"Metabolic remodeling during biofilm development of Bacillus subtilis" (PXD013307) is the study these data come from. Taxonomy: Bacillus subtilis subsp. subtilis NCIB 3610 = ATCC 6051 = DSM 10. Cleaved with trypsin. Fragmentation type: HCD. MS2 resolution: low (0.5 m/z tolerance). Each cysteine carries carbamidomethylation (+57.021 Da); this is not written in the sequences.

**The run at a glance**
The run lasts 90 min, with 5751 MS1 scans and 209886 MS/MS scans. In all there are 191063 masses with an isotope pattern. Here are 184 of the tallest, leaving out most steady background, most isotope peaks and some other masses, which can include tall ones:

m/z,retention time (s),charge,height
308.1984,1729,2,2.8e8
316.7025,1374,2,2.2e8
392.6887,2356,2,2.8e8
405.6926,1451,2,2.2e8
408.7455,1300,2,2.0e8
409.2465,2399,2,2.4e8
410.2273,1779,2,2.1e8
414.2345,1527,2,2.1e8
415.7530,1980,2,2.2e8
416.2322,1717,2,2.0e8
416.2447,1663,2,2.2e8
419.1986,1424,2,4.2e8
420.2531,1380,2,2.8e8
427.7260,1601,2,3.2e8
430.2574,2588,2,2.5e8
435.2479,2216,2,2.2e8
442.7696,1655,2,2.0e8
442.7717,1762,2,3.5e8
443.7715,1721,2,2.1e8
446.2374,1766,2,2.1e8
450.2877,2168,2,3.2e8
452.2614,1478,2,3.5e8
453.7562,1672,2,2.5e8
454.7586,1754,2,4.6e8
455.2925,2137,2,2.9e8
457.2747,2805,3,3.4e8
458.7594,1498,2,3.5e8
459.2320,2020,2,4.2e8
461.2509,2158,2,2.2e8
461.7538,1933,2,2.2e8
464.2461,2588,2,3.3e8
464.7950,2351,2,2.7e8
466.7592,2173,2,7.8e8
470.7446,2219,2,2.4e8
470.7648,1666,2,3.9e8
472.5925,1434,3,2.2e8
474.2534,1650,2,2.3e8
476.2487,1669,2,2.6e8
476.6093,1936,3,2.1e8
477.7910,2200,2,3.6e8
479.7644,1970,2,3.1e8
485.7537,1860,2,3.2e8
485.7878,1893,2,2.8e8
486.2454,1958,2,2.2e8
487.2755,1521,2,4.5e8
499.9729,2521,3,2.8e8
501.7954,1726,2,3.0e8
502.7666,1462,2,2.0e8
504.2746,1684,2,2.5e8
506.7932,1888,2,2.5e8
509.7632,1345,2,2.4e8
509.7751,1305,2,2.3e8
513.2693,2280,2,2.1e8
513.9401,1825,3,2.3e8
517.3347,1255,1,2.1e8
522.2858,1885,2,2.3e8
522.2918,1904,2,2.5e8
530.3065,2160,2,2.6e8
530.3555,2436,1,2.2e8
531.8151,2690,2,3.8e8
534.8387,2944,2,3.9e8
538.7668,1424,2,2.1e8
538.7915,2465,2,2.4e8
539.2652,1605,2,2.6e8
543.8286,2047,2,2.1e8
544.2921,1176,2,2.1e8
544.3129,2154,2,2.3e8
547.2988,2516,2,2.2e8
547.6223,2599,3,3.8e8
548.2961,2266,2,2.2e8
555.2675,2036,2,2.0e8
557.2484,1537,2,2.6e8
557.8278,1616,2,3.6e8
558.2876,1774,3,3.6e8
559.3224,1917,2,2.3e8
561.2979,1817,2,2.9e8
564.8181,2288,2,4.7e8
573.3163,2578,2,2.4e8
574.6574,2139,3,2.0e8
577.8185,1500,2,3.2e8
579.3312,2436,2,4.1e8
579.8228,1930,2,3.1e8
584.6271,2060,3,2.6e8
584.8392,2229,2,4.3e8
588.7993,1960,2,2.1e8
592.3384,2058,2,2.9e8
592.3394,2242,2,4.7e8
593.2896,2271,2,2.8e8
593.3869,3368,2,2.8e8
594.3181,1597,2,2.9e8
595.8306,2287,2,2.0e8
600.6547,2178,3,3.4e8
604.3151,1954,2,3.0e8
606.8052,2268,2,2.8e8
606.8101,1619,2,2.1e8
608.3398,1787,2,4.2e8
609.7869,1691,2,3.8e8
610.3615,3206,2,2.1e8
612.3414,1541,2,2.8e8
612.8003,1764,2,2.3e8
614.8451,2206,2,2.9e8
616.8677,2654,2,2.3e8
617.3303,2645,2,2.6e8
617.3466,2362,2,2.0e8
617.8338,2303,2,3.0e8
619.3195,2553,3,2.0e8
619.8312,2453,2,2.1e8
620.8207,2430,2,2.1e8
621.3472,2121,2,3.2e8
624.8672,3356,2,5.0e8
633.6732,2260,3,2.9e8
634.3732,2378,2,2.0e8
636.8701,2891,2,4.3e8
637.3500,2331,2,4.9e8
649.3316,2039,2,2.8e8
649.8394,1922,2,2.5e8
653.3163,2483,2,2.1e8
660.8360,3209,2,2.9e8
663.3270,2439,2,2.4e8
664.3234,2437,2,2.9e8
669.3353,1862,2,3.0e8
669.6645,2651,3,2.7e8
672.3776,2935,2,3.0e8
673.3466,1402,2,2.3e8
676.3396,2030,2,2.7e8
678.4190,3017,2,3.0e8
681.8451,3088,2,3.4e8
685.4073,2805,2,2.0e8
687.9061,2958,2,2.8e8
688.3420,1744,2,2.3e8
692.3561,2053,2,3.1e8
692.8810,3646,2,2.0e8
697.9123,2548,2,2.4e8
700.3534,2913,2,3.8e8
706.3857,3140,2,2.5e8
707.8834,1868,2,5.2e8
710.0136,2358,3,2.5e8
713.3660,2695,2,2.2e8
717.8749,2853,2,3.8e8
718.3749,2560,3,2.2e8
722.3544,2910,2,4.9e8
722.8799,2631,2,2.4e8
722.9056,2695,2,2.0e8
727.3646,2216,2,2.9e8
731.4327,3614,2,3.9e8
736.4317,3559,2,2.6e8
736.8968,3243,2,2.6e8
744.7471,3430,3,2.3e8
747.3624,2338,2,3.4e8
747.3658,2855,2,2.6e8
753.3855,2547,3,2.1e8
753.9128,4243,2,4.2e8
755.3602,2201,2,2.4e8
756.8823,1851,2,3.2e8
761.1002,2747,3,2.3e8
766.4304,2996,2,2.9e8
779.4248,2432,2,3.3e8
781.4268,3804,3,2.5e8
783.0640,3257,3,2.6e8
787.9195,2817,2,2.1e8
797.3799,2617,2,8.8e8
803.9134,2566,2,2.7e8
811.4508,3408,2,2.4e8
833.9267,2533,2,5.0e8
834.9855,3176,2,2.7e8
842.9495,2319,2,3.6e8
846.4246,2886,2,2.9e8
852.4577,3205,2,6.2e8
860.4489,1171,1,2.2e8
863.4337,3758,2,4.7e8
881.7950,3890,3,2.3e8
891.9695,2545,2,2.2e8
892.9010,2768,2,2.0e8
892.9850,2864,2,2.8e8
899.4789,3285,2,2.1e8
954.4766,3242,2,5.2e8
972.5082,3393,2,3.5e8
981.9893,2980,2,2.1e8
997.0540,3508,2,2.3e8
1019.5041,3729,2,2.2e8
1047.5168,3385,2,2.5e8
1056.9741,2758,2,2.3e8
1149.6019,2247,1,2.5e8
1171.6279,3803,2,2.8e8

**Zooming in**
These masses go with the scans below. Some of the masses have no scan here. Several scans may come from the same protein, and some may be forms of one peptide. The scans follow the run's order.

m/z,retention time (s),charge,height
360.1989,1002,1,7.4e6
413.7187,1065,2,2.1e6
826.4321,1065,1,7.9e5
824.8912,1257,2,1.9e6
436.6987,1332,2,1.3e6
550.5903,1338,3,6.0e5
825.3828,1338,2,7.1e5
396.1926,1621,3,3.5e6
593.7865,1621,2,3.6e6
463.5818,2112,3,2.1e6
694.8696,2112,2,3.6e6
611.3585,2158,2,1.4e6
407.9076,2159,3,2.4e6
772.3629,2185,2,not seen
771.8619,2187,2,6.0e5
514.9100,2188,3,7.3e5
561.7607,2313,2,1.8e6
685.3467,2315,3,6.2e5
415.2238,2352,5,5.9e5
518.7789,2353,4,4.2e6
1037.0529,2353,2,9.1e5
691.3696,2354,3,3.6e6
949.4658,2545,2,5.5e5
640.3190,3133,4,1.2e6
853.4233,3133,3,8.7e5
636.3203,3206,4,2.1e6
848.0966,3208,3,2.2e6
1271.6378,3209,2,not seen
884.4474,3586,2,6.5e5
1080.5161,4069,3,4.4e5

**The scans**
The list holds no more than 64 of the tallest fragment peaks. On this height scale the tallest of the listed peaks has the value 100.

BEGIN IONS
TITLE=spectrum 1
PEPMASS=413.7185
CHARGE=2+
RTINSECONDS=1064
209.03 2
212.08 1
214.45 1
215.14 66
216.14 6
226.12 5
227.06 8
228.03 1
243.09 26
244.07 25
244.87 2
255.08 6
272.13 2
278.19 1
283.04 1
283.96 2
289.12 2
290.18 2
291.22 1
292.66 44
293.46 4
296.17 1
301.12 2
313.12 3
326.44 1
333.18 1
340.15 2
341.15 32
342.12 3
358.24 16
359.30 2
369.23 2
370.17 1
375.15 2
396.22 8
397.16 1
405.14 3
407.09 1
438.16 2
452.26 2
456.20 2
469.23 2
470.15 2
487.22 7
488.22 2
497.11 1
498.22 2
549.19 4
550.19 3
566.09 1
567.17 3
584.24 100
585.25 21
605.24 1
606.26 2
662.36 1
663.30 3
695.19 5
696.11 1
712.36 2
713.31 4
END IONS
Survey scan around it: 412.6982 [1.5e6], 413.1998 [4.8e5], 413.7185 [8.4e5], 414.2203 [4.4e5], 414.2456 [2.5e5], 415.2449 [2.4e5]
Call: LEPENPK [99%]
Source protein: SPbeta prophage-derived glycosyltransferase SunS (sunS, O31986)
Interpreted peaks:
584.24	y5
215.14	a2
292.66	y5(2+)
341.15	y3-NH3
243.09	b2
585.25	y5 M+1
358.24	y3
227.06	y2-NH3
487.22	y4
713.31	y6
663.30	b6-NH3
567.17	y5-NH3
359.30	y3 M+1
488.22	y4 M+1

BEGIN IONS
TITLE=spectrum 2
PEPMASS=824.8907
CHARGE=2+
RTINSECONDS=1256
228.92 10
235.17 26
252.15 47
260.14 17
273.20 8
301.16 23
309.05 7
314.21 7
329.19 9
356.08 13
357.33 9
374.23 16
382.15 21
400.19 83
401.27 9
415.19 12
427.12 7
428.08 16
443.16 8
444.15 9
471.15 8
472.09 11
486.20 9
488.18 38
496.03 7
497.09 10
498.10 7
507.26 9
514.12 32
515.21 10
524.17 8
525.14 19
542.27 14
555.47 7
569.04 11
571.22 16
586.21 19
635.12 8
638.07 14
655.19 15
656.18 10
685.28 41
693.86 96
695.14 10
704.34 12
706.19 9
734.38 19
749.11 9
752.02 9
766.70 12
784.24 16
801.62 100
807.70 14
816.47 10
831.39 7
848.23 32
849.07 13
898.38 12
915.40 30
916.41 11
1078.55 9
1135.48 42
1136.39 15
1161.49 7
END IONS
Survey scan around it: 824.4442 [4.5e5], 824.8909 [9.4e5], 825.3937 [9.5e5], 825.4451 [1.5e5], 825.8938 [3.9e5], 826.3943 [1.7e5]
Call: VYHNGYNPSENNIK [99%]
Source protein: SPbeta prophage-derived glycosyltransferase SunS (sunS, O31986)
Interpreted peaks:
693.86	y12(2+)
400.19	b3
1135.48	y10
488.18	y4
514.12	b4
848.23	b7
915.40	y8
235.17	a2
382.15	b3-H2O
734.38	b6
260.14	y2
571.22	b5
374.23	y3
1136.39	y10 M+1
849.07	b7 M+1
898.38	y8-NH3
704.34	y6
916.41	y8 M+1
515.21	b4 M+1
497.09	b4-NH3
706.19	a6
1078.55	y9
486.20	a4
471.15	y4-NH3
831.39	b7-NH3
496.03	b4-H2O
1161.49	b10

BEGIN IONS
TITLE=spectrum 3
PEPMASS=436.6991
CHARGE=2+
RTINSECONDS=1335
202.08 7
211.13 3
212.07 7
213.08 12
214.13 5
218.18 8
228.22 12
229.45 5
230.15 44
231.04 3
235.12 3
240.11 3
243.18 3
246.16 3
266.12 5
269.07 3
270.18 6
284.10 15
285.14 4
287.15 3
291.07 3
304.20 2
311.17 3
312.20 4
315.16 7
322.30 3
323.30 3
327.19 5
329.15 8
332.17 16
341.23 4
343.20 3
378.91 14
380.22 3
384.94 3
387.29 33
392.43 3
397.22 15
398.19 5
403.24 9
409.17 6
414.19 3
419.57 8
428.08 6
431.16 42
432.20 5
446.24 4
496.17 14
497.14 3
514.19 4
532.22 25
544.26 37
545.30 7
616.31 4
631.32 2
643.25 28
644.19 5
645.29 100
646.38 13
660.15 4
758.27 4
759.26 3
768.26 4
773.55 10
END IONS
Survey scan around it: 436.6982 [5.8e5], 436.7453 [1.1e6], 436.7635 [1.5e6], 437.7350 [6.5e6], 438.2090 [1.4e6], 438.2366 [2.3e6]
Call: NDFSYAR [99%]
Source protein: SPbeta prophage-derived glycosyltransferase SunS (sunS, O31986)
Interpreted peaks:
230.15	b2
643.25	y5
496.17	y4
228.22	y2-H2O
213.08	b2-NH3
202.08	a2
212.07	b2-H2O
409.17	y3
644.19	y5 M+1
758.27	y6
246.16	y2
497.14	y4 M+1

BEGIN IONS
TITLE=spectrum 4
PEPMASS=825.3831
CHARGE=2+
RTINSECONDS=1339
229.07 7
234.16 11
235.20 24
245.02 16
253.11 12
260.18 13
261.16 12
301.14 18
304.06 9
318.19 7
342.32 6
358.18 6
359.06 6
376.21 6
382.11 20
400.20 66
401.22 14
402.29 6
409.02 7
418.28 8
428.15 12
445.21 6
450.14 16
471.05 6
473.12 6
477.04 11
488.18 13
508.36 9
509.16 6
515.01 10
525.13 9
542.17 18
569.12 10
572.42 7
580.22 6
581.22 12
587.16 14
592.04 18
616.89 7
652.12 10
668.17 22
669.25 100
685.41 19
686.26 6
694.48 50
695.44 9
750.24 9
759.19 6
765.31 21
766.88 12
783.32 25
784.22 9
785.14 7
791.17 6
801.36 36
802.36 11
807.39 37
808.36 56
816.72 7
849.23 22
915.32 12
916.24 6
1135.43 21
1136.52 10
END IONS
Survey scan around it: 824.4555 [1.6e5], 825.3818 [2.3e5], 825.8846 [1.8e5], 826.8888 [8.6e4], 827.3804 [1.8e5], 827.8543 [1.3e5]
Relative to scan 2, the neutral mass is about 0.98 Da heavier. The peaks in common include that scan's b3, y2, y4, y8 and y10.
Call: VYHN[Deamidated]GYNPSENNIK [95%]
Source protein: SPbeta prophage-derived glycosyltransferase SunS (sunS, O31986)
Interpreted peaks:
400.20	b3
694.48	y12(2+)
801.36	y7
783.32	y7-H2O
235.20	a2
849.23	b7
1135.43	y10
382.11	b3-H2O
245.02	b2-H2O
488.18	y4
260.18	y2
915.32	y8
802.36	y7 M+1
1136.52	y10 M+1
515.01	b4
784.22	y7-H2O M+1
616.89	y11-H2O(2+)
916.24	y8 M+1

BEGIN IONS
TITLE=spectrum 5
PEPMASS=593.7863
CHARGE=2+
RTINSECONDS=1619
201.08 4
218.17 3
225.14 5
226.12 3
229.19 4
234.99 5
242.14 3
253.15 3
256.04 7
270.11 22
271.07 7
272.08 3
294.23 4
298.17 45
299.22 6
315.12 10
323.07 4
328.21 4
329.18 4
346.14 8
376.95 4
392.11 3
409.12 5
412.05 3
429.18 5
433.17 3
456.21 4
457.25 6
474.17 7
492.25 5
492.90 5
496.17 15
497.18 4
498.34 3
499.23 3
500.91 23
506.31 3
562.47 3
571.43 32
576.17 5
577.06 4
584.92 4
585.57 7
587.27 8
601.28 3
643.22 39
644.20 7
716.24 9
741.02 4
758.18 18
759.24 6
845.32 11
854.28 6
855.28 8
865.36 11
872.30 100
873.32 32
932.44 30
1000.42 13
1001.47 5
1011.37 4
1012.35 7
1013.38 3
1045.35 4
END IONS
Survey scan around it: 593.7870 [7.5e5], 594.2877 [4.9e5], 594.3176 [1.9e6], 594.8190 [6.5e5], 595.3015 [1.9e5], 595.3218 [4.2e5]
Relative to scan 3, the neutral mass is about 314.17 Da heavier. The peaks in common include that scan's y3, y4, y5 and y6.
Call: WKNDFSYAR [99%]
Source protein: SPbeta prophage-derived glycosyltransferase SunS (sunS, O31986)
Interpreted peaks:
872.30	y7
298.17	b2-NH3
643.22	y5
873.32	y7 M+1
500.91	y8(2+)
758.18	y6
496.17	y4
1000.42	y8
315.12	b2
346.14	b5(2+)
855.28	y7-NH3
1012.35	b8
644.20	y5 M+1
759.24	y6 M+1
854.28	y7-H2O
409.12	y3
429.18	b3
1001.47	y8 M+1
497.18	y4 M+1
392.11	y3-NH3
412.05	b3-NH3
1013.38	b8 M+1

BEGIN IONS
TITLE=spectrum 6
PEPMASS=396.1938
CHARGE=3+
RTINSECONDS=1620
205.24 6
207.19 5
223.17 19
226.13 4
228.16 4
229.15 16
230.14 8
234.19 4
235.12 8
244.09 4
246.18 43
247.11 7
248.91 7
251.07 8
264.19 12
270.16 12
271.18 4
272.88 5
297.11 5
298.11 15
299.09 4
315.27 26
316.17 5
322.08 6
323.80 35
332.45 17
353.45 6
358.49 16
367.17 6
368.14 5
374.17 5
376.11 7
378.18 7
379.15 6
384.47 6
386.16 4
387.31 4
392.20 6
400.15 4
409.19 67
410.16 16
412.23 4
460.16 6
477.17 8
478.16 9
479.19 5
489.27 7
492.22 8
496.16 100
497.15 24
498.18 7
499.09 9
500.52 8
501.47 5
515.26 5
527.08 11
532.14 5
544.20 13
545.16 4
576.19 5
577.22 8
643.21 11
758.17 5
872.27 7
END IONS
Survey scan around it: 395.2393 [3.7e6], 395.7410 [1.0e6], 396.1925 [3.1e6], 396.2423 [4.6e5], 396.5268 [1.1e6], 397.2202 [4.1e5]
The same neutral mass as scan 5, in a different charge state and at about the same time. The peaks in common include that scan's b2, y3, y4, y5, y6 and y7.
Call: WKNDFSYAR [99%]
Source protein: SPbeta prophage-derived glycosyltransferase SunS (sunS, O31986)
Interpreted peaks:
496.16	y4
409.19	y3
246.18	y2
315.27	b2
497.15	y4 M+1
410.16	y3 M+1
229.15	y2-NH3
298.11	b2-NH3
544.20	b4
643.21	y5
478.16	y4-H2O
872.27	y7
758.17	y6
297.11	b2-H2O
545.16	b4 M+1

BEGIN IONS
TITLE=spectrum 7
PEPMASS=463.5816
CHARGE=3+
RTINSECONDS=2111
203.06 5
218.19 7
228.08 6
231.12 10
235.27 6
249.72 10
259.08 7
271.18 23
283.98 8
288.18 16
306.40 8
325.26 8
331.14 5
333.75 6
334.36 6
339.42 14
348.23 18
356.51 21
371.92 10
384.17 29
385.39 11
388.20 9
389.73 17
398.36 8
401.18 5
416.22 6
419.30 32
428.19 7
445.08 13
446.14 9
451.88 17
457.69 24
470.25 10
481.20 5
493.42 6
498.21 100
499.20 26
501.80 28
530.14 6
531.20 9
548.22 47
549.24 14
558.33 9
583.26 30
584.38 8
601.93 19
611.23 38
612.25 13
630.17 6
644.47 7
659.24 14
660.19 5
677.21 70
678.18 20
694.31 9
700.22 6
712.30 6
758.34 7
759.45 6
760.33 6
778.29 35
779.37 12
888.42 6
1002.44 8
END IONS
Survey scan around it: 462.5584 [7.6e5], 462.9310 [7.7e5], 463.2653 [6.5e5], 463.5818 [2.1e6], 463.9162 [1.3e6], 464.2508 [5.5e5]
Call: RNINLTEEMLR [99%]
Source protein: SPbeta prophage-derived glycosyltransferase SunS (sunS, O31986)
Interpreted peaks:
498.21	b4
677.21	y5
548.22	y4
611.23	b5
778.29	y6
419.30	y3
384.17	b3
499.20	b4 M+1
457.69	precursor-H2O(3+)
271.18	b2
356.51	b6(2+)
678.18	y5 M+1
389.73	y6(2+)
288.18	y2
659.24	y5-H2O
549.24	y4 M+1
339.42	y5(2+)
612.25	b5 M+1
779.37	y6 M+1
470.25	a4
249.72	b4(2+)
694.31	b6-H2O
531.20	y4-NH3
306.40	b5(2+)
712.30	b6
530.14	y4-H2O
481.20	b4-NH3
401.18	y3-H2O
660.19	y5-H2O M+1

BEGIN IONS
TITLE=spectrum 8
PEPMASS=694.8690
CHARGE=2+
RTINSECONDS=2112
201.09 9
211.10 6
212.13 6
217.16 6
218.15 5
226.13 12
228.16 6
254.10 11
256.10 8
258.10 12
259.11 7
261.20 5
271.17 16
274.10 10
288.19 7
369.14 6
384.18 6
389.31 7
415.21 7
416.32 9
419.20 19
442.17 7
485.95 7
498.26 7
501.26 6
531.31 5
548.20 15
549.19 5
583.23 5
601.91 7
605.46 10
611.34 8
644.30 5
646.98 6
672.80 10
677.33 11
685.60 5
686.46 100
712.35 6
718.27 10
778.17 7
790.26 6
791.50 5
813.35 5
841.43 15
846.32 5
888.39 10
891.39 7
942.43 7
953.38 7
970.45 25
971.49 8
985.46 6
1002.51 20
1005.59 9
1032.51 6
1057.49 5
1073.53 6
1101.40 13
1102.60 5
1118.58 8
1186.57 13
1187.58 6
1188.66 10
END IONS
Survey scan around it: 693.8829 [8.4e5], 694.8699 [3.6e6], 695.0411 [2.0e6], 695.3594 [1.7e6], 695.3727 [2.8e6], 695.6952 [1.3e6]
Same neutral mass as scan 7, at another charge and at about the same time. Shared peaks include scan 7's b3, b4, b5, b6, y2, y3, y4 and y5.
Call: RNINLTEEMLR [99%]
Source protein: SPbeta prophage-derived glycosyltransferase SunS (sunS, O31986)
Interpreted peaks:
970.45	b8
419.20	y3
271.17	b2
548.20	y4
841.43	b7
1186.57	a10
1101.40	b9
677.33	y5
254.10	b2-NH3
1005.59	y8
1118.58	y9
611.34	b5
971.49	b8 M+1
498.26	b4
953.38	b8-NH3
891.39	y7
288.19	y2
384.18	b3
712.35	b6
1073.53	a9
549.19	y4 M+1
531.31	y4-NH3

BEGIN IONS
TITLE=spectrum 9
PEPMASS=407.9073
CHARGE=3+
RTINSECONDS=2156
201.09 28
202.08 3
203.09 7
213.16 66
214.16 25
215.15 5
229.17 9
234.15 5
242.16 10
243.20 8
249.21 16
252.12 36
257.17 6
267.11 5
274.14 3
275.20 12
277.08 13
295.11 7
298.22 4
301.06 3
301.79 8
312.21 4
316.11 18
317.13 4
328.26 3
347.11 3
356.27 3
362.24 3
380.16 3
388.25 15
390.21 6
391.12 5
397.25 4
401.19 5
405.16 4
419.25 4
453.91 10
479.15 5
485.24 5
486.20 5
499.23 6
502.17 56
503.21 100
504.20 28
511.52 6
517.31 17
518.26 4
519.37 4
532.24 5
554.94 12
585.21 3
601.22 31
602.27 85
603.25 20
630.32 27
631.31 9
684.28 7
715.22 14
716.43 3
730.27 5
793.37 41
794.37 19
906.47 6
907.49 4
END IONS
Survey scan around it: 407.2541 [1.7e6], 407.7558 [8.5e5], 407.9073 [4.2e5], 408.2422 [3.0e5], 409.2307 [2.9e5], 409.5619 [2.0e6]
Call: LSDIYLELKK [99%]
Source protein: SPbeta prophage-derived glycosyltransferase SunS (sunS, O31986)
Interpreted peaks:
793.37	y6
201.09	b2
630.32	y5
794.37	y6 M+1
316.11	b3
517.31	y4
388.25	y3
275.20	y2
554.94	y9(2+)
453.91	y7(2+)
631.31	y5 M+1
257.17	y2-H2O
906.47	y7
397.25	y6(2+)
518.26	y4 M+1
907.49	y7 M+1

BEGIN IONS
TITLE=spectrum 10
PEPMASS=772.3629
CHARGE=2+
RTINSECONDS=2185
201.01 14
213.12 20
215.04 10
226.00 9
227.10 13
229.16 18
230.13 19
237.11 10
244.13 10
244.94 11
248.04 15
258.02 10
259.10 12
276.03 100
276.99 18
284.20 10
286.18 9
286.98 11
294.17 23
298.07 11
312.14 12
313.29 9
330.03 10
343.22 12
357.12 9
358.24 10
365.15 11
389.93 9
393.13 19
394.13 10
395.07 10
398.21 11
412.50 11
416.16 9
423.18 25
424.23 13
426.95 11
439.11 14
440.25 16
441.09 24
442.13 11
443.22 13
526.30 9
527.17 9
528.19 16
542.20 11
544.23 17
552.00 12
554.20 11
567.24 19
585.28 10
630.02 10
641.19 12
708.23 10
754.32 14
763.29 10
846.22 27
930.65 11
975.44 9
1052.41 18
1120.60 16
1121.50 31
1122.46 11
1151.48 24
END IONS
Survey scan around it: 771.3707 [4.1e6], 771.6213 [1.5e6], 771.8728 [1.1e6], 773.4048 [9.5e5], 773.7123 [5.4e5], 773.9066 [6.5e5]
Call: CDFPDVEIKYEK picked at isotope +1 [25%] / anything else [75%]
Source protein: SPbeta prophage-derived glycosyltransferase SunS (sunS, O31986), if the peptide is right
Interpreted peaks:
276.03	b2 or y2
423.18	b3
567.24	y4
1120.60	y9
248.04	a2
439.11	y3
258.02	b2-H2O or y2-H2O

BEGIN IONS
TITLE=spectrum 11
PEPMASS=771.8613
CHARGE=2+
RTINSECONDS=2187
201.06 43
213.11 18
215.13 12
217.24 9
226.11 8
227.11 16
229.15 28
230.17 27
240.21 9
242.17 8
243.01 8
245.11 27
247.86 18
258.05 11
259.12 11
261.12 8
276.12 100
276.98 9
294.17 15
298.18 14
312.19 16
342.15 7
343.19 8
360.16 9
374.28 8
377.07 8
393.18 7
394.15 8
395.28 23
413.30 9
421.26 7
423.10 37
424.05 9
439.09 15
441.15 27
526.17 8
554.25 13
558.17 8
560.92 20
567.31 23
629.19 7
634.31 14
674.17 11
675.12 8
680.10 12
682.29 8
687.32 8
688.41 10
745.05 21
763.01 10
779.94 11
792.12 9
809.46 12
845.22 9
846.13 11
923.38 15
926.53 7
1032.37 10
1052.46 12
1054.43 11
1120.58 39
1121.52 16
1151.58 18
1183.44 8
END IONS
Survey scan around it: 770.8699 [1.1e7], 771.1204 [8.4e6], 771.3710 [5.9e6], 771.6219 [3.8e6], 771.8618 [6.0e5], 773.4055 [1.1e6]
Call: CDFPDVEIKYEK [99%]
Source protein: SPbeta prophage-derived glycosyltransferase SunS (sunS, O31986)
Interpreted peaks:
276.12	y2
1120.58	y9
423.10	b3
567.31	y4
560.92	y9(2+)
1121.52	y9 M+1
439.09	y3
634.31	y10(2+) or b10(2+)
809.46	y6
258.05	b2-H2O
763.01	precursor-H2O(2+)
845.22	b7-H2O
424.05	b3 M+1
421.26	y3-H2O

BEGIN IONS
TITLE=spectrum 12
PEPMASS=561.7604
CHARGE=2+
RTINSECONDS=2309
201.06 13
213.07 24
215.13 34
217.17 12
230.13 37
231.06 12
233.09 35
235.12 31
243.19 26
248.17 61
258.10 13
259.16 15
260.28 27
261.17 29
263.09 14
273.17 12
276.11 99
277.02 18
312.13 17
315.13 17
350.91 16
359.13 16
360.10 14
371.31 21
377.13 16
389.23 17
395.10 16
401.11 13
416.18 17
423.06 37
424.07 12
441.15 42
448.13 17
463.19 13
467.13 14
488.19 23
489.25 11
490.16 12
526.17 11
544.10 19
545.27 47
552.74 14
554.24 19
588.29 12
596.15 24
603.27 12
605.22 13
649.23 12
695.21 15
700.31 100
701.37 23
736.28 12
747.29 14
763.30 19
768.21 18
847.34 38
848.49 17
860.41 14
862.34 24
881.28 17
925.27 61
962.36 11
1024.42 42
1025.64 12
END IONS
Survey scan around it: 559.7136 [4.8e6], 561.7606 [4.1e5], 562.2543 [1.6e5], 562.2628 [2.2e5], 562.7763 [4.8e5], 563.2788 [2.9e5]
Relative to scan 11, the neutral mass is about 420.20 Da lighter. Recurring here: scan 11's b3. Moved by the same mass, divided by the ion's charge: scan 11's y6 to 389.23 (y3 here), y9 to 700.31 (y6 here), y9(2+) to 350.91 (y6(2+) here).
Call: CDFPDVEIK [99%]
Source protein: SPbeta prophage-derived glycosyltransferase SunS (sunS, O31986)
Interpreted peaks:
700.31	y6
276.11	b2
248.17	a2
847.34	y7
423.06	b3
260.28	y2
243.19	y2-NH3
488.19	y4
701.37	y6 M+1
389.23	y3
848.49	y7 M+1
350.91	y6(2+)
395.10	a3
552.74	precursor-H2O(2+)
258.10	b2-H2O
603.27	y5
424.07	b3 M+1
962.36	y8

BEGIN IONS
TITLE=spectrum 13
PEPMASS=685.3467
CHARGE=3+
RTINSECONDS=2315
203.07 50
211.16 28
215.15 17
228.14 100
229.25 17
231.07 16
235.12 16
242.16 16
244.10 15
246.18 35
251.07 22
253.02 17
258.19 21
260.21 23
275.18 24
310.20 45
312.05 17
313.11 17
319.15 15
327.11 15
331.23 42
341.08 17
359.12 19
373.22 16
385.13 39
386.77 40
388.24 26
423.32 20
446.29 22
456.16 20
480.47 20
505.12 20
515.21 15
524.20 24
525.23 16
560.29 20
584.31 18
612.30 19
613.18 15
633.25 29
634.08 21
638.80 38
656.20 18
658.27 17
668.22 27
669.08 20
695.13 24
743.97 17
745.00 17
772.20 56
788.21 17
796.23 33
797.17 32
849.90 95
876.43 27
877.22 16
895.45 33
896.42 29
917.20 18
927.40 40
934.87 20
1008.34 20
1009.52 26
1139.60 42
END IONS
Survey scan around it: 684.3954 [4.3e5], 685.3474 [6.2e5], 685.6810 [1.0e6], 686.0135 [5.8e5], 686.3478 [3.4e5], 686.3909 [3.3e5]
Call: SDTPTITCGIIVYNESKR [90%]
Source protein: SPbeta prophage-derived glycosyltransferase SunS (sunS, O31986)
Interpreted peaks:
203.07	b2
796.23	y6
895.45	y7
633.25	y5
876.43	b8 or b16(2+)
524.20	b10(2+)
260.21	y4(2+)
1008.34	y8
373.22	y3-NH3 or a4

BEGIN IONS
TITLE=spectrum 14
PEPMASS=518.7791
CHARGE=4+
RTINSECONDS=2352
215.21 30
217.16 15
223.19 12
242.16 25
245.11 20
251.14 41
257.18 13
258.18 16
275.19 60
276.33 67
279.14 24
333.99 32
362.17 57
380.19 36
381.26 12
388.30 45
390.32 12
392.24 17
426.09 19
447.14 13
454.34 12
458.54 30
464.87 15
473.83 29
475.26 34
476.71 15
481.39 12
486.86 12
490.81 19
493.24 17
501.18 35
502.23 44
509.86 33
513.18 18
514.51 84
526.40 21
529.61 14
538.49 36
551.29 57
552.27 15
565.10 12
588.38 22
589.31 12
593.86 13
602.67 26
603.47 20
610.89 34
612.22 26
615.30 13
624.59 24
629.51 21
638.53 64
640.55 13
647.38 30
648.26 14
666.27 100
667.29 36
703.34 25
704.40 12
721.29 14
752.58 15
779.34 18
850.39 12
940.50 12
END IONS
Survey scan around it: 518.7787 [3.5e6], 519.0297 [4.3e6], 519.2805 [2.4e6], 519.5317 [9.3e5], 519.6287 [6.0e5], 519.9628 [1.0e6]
Call: ELHLLDKDEEAIDYLKK [99%]
Source protein: SPbeta prophage-derived glycosyltransferase SunS (sunS, O31986)
Interpreted peaks:
666.27	y5
514.51	precursor-H2O(4+)
276.33	y4(2+)
275.19	y2
362.17	b3-H2O
551.29	y4
388.30	y3
380.19	b3
667.29	y5 M+1
475.26	b4-H2O
610.89	y15(3+)
215.21	a2
647.38	b11(2+)
612.22	y10(2+) or b10(2+)
703.34	b6-H2O
588.38	b5-H2O
779.34	y6
493.24	b4
258.18	y2-NH3
552.27	y4 M+1
721.29	b6
257.18	y2-H2O
390.32	y6(2+)
704.40	b6-H2O M+1
850.39	y7
381.26	b3 M+1

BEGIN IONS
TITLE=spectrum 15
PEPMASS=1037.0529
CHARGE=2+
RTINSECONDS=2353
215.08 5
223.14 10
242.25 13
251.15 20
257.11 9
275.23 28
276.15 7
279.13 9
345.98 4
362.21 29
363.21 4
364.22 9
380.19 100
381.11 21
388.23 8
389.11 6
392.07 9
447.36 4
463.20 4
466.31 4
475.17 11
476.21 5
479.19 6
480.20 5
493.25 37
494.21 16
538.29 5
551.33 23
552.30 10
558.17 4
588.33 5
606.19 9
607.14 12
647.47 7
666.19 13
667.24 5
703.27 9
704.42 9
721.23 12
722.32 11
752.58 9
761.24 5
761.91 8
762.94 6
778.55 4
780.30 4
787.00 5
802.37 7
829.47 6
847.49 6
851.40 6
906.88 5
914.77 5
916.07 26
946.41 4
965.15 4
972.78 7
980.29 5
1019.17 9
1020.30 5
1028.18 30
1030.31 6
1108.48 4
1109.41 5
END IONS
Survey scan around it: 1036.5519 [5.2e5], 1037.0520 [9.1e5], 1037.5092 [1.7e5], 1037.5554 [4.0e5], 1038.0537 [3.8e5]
Call: ELHLLDKDEEAIDYLKK picked at isotope +1 [99%]
Source protein: SPbeta prophage-derived glycosyltransferase SunS (sunS, O31986)
Interpreted peaks:
380.19	b3
493.25	b4
362.21	b3-H2O
275.23	y2
551.33	y4
381.11	b3 M+1
494.21	b4 M+1
721.23	b6
475.17	b4-H2O
552.30	y4 M+1
703.27	b6-H2O
257.11	y2-H2O
388.23	y3
215.08	a2
588.33	b5-H2O
363.21	b3-H2O M+1
1108.48	y9
946.41	b8-H2O

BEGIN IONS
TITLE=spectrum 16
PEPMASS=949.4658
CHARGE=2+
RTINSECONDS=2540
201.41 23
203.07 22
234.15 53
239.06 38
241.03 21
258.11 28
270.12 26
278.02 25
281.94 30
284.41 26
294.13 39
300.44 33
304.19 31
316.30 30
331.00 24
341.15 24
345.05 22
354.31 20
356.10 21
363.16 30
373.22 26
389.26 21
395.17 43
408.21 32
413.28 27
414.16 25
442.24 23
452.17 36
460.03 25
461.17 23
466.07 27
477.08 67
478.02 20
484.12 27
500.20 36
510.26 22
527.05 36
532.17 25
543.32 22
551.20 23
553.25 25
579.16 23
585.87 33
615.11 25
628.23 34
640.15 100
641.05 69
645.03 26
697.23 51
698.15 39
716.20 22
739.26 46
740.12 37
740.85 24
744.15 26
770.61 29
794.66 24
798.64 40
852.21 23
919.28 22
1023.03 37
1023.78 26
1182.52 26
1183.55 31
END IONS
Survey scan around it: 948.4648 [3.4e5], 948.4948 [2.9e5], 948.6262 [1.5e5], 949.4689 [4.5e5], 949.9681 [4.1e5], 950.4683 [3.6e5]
Relative to scan 13, this peptide measures about 156.10 Da lighter. Recurring here: scan 13's b2. Moved by the same mass: scan 13's y5 to 477.08 (y4 here), y6 to 640.15 (y5 here), y7 to 739.26 (y6 here), y8 to 852.21 (y7 here).
Call: SDTPTITCGIIVYNESK [99%]
Source protein: SPbeta prophage-derived glycosyltransferase SunS (sunS, O31986)
Interpreted peaks:
640.15	y5
477.08	y4
234.15	y2
739.26	y6
304.19	b3
363.16	y3
484.12	b5-H2O
1182.52	y10
373.22	a4
615.11	b6
852.21	y7
716.20	b7
203.07	b2
478.02	y4 M+1

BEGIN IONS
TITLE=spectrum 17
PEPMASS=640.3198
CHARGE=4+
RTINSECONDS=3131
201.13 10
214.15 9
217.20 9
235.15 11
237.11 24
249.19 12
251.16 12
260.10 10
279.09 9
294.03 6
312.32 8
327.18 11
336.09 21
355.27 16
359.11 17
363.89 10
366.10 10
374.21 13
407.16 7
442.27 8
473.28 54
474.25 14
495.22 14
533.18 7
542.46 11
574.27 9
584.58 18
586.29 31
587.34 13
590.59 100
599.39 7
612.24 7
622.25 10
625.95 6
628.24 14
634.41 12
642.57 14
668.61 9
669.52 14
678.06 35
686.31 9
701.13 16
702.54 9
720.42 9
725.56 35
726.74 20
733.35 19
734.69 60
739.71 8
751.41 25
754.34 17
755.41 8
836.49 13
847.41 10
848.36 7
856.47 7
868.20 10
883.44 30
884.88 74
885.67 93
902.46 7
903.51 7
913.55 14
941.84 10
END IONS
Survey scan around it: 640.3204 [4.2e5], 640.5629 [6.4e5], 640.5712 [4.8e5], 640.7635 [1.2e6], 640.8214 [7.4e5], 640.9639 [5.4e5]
Call: VHEEPM[Oxidation]NYNHSLPFNFIVNLK [99%]
Source protein: SPbeta prophage-derived glycosyltransferase SunS (sunS, O31986)
Interpreted peaks:
734.69	b12(2+)
473.28	y4
678.06	b11(2+)
586.29	y5
237.11	b2
733.35	y6
495.22	b4
474.25	y4 M+1
913.55	b15(2+)
374.21	y3
587.34	y5 M+1
634.41	b10(2+)
366.10	b3
260.10	y2
847.41	y7 or b14-H2O(2+)
574.27	b5-H2O
856.47	b14(2+)

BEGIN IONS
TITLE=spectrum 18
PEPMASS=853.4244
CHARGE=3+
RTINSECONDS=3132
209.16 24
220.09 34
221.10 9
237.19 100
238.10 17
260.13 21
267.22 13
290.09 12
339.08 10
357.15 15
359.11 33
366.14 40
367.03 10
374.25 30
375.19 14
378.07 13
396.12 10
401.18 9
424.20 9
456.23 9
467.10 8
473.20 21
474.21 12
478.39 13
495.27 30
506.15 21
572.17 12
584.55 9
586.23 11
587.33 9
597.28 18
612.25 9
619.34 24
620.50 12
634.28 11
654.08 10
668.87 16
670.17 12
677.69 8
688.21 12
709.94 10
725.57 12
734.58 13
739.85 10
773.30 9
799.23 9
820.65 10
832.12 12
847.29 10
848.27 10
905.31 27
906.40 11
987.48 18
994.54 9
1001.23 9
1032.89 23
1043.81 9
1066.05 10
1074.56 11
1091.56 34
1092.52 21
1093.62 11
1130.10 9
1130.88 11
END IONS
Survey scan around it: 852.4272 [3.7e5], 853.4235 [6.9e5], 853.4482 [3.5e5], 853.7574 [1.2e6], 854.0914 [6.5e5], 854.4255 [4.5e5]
The same neutral mass as scan 17, at another charge and at about the same time. Recurring here: that scan's b4, b10(2+), b11(2+), b12(2+), y2, y3, y4 and y5.
Call: VHEEPM[Oxidation]NYNHSLPFNFIVNLK [99%]
Source protein: SPbeta prophage-derived glycosyltransferase SunS (sunS, O31986)
Interpreted peaks:
237.19	b2
366.14	b3
1091.56	y9
495.27	b4
374.25	y3
209.16	a2
473.20	y4
1092.52	y9 M+1
260.13	y2
668.87	b11-H2O(2+)
357.15	y3-NH3
734.58	b12(2+)
634.28	b10(2+)
1074.56	y9-NH3
586.23	y5
367.03	b3 M+1
994.54	y8
456.23	y4-NH3
424.20	y7(2+)
677.69	b11(2+)

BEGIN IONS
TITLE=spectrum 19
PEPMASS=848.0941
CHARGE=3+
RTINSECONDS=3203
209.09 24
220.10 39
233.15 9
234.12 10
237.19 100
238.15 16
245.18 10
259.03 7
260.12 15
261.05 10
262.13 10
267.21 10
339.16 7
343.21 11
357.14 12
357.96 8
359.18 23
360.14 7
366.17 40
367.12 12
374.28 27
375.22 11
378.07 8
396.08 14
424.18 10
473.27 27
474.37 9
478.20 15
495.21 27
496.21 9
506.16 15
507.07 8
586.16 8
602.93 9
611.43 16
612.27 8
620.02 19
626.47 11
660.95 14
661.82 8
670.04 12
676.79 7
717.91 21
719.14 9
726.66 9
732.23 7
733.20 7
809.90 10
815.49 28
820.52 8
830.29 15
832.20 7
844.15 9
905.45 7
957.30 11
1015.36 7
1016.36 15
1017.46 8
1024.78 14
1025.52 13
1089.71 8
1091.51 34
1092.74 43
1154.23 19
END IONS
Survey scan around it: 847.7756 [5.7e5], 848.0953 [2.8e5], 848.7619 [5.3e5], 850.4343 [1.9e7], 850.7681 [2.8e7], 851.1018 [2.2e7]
Relative to scan 17, the neutral mass is about 15.99 Da lighter. Shared peaks include scan 17's b3, b4, y2, y3 and y4. Shifted by that mass, divided by the ion's charge: scan 17's b10(2+) to 626.47, b11(2+) to 670.04, b15(2+) to 905.45.
Call: VHEEPMNYNHSLPFNFIVNLK [99%]
Source protein: SPbeta prophage-derived glycosyltransferase SunS (sunS, O31986)
Interpreted peaks:
237.19	b2 or y4(2+)
366.17	b3
1091.51	y9
495.21	b4
473.27	y4
374.28	y3
209.09	a2
260.12	y2
1024.78	y17(2+)
660.95	b11-H2O(2+)
670.04	b11(2+)
367.12	b3 M+1
626.47	b10(2+)
474.37	y4 M+1
496.21	b4 M+1
602.93	y10(2+)
726.66	b12(2+) or y18(3+)
905.45	b15(2+)

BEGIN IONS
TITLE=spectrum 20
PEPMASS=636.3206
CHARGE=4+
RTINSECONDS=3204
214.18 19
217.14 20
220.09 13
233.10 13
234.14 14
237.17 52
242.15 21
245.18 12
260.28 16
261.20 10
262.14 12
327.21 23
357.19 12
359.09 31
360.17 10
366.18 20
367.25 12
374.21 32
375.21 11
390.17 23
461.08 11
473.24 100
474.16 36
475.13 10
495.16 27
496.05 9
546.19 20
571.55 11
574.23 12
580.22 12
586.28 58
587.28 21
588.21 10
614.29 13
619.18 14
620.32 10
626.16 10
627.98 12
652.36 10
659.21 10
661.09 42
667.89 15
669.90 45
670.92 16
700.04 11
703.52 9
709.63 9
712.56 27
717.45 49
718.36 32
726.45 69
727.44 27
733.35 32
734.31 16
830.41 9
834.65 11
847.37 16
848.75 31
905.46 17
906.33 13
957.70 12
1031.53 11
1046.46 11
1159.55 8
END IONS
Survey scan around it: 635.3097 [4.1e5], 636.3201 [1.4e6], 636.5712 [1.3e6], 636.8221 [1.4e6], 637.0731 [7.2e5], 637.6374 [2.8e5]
Same neutral mass as scan 19, in a different charge state and at about the same time. The peaks in common include that scan's b3, b4, b10(2+), b11(2+), b15(2+), y2, y3 and y4.
Call: VHEEPMNYNHSLPFNFIVNLK [99%]
Source protein: SPbeta prophage-derived glycosyltransferase SunS (sunS, O31986)
Interpreted peaks:
473.24	y4
726.45	b12(2+)
586.28	y5
237.17	b2
717.45	b12-H2O(2+)
669.90	b11(2+)
474.16	y4 M+1
733.35	y6
374.21	y3
848.75	b14(2+)
495.16	b4
587.28	y5 M+1
242.15	y2-H2O
366.18	b3
905.46	b15(2+)
260.28	y2
734.31	y6 M+1
847.37	y7
357.19	y3-NH3
574.23	b5-H2O
375.21	y3 M+1
626.16	b10(2+)
496.05	b4 M+1
830.41	y7-NH3

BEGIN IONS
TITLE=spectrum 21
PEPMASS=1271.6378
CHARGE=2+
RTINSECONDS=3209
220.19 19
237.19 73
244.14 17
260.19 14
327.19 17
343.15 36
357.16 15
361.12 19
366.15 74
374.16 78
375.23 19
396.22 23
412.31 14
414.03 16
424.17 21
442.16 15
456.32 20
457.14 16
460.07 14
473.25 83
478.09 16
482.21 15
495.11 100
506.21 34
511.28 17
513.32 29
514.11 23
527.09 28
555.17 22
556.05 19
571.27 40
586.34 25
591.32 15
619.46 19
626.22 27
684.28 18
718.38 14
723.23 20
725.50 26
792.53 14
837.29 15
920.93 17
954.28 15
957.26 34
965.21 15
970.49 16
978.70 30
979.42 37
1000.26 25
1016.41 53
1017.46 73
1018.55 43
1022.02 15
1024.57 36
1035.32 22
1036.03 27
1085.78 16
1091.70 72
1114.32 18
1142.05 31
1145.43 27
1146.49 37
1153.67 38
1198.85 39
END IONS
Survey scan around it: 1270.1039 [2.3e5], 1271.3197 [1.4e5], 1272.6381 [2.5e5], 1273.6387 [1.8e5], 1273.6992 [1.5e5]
The same neutral mass as scan 19, at another charge and at about the same time. Recurring here: that scan's b3, b4, y2, y3, y4, y9 and y17(2+).
Call: VHEEPMNYNHSLPFNFIVNLK [99%]
Source protein: SPbeta prophage-derived glycosyltransferase SunS (sunS, O31986)
Interpreted peaks:
495.11	b4
473.25	y4
374.16	y3
366.15	b3
237.19	b2
1091.70	y9
1153.67	y19(2+)
1024.57	y17(2+)
1142.05	b19(2+)
586.34	y5
1000.26	b8
723.23	b6
456.32	y4-NH3
375.23	y3 M+1
1114.32	b9
837.29	b7
357.16	y3-NH3
260.19	y2

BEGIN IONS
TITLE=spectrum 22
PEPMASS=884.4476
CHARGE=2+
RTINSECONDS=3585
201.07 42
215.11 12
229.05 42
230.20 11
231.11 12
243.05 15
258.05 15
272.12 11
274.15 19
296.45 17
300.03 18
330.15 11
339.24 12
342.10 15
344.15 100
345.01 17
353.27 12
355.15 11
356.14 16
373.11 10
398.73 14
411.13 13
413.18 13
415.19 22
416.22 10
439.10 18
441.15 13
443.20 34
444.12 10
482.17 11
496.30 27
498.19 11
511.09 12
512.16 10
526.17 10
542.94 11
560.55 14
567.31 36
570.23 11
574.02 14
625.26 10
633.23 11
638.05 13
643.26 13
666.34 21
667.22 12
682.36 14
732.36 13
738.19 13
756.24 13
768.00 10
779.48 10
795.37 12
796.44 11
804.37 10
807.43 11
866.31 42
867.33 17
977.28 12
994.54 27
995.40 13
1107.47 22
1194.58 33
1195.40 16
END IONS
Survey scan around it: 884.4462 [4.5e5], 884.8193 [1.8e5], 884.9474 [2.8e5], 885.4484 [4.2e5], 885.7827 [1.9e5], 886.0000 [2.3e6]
Call: DIDVMSIQSLVAGYEK [99%]
Source protein: SPbeta prophage-derived glycosyltransferase SunS (sunS, O31986)
Interpreted peaks:
344.15	b3
229.05	b2
866.31	y8
201.07	a2
567.31	y5
443.20	b4
1194.58	y11
496.30	y4
994.54	y9
1107.47	y10
415.19	a4
666.34	y6
439.10	y3
867.33	y8 M+1
1195.40	y11 M+1
258.05	y2-H2O
643.26	b6-H2O
995.40	y9 M+1
756.24	b7-H2O
667.22	y6 M+1
633.23	a6
779.48	y7
444.12	b4 M+1

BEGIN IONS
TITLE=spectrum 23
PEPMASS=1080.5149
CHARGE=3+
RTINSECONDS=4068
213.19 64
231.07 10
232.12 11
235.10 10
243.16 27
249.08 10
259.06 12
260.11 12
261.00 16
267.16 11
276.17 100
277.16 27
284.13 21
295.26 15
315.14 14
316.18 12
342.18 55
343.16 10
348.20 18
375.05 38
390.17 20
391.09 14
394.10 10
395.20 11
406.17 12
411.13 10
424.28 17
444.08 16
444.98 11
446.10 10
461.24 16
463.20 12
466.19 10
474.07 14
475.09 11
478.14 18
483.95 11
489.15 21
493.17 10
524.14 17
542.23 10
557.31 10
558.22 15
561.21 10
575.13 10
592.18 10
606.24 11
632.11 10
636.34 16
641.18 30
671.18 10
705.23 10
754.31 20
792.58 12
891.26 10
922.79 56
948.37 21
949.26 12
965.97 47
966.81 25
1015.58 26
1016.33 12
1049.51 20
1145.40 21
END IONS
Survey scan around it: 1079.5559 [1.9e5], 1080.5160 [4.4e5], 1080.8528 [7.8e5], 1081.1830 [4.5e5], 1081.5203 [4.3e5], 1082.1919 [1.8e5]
Call: VLEFFSIDCVVSPYIEEYTGHLYSDTR [99%]
Source protein: SPbeta prophage-derived glycosyltransferase SunS (sunS, O31986)
Interpreted peaks:
276.17	y2
213.19	b2
922.79	y15(2+)
342.18	b3
965.97	y16(2+)
641.18	y5
1015.58	y17(2+)
948.37	y8
489.15	b4
1049.51	y9
754.31	y6
478.14	y4
636.34	b5
461.24	a4 or y4-NH3
792.58	y13(2+)
949.26	y8 M+1
259.06	y2-NH3
891.26	y7

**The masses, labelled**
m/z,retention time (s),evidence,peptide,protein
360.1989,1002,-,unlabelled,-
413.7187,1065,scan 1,LEPENPK,sunS
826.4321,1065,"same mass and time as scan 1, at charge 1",LEPENPK,sunS
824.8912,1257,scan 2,VYHNGYNPSENNIK,sunS
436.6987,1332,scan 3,NDFSYAR,sunS
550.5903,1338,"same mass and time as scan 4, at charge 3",VYHN[Deamidated]GYNPSENNIK,sunS
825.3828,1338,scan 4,VYHN[Deamidated]GYNPSENNIK,sunS
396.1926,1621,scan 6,WKNDFSYAR,sunS
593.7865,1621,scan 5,WKNDFSYAR,sunS
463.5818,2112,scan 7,RNINLTEEMLR,sunS
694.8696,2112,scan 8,RNINLTEEMLR,sunS
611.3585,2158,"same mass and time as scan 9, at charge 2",LSDIYLELKK,sunS
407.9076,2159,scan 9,LSDIYLELKK,sunS
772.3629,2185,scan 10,CDFPDVEIKYEK picked at isotope +1 (only a guess),"sunS, if the peptide is right"
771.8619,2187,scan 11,CDFPDVEIKYEK,sunS
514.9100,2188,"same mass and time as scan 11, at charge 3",CDFPDVEIKYEK,sunS
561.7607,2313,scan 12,CDFPDVEIK,sunS
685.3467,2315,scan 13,SDTPTITCGIIVYNESKR,sunS
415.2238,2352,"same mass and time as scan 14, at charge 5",ELHLLDKDEEAIDYLKK,sunS
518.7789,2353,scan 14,ELHLLDKDEEAIDYLKK,sunS
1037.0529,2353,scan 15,ELHLLDKDEEAIDYLKK picked at isotope +1,sunS
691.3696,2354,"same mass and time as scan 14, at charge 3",ELHLLDKDEEAIDYLKK,sunS
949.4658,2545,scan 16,SDTPTITCGIIVYNESK,sunS
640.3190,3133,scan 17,VHEEPM[Oxidation]NYNHSLPFNFIVNLK,sunS
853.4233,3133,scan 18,VHEEPM[Oxidation]NYNHSLPFNFIVNLK,sunS
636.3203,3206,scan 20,VHEEPMNYNHSLPFNFIVNLK,sunS
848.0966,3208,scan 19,VHEEPMNYNHSLPFNFIVNLK,sunS
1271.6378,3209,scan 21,VHEEPMNYNHSLPFNFIVNLK,sunS
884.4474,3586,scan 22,DIDVMSIQSLVAGYEK,sunS
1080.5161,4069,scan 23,VLEFFSIDCVVSPYIEEYTGHLYSDTR,sunS

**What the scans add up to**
- Scans 1, 2, 3, 4, 5, 6, 7, 8, 9, 11, 12, 13, 14, 15, 16, 17, 18, 19, 20, 21, 22 and 23: 14 peptides of SPbeta prophage-derived glycosyltransferase SunS (sunS, O31986). These scans cover residues 3-12, 35-68, 100-120, 155-181, 196-230, 235-252 and 260-276 of its 422 residues. Scan 10 may belong here too.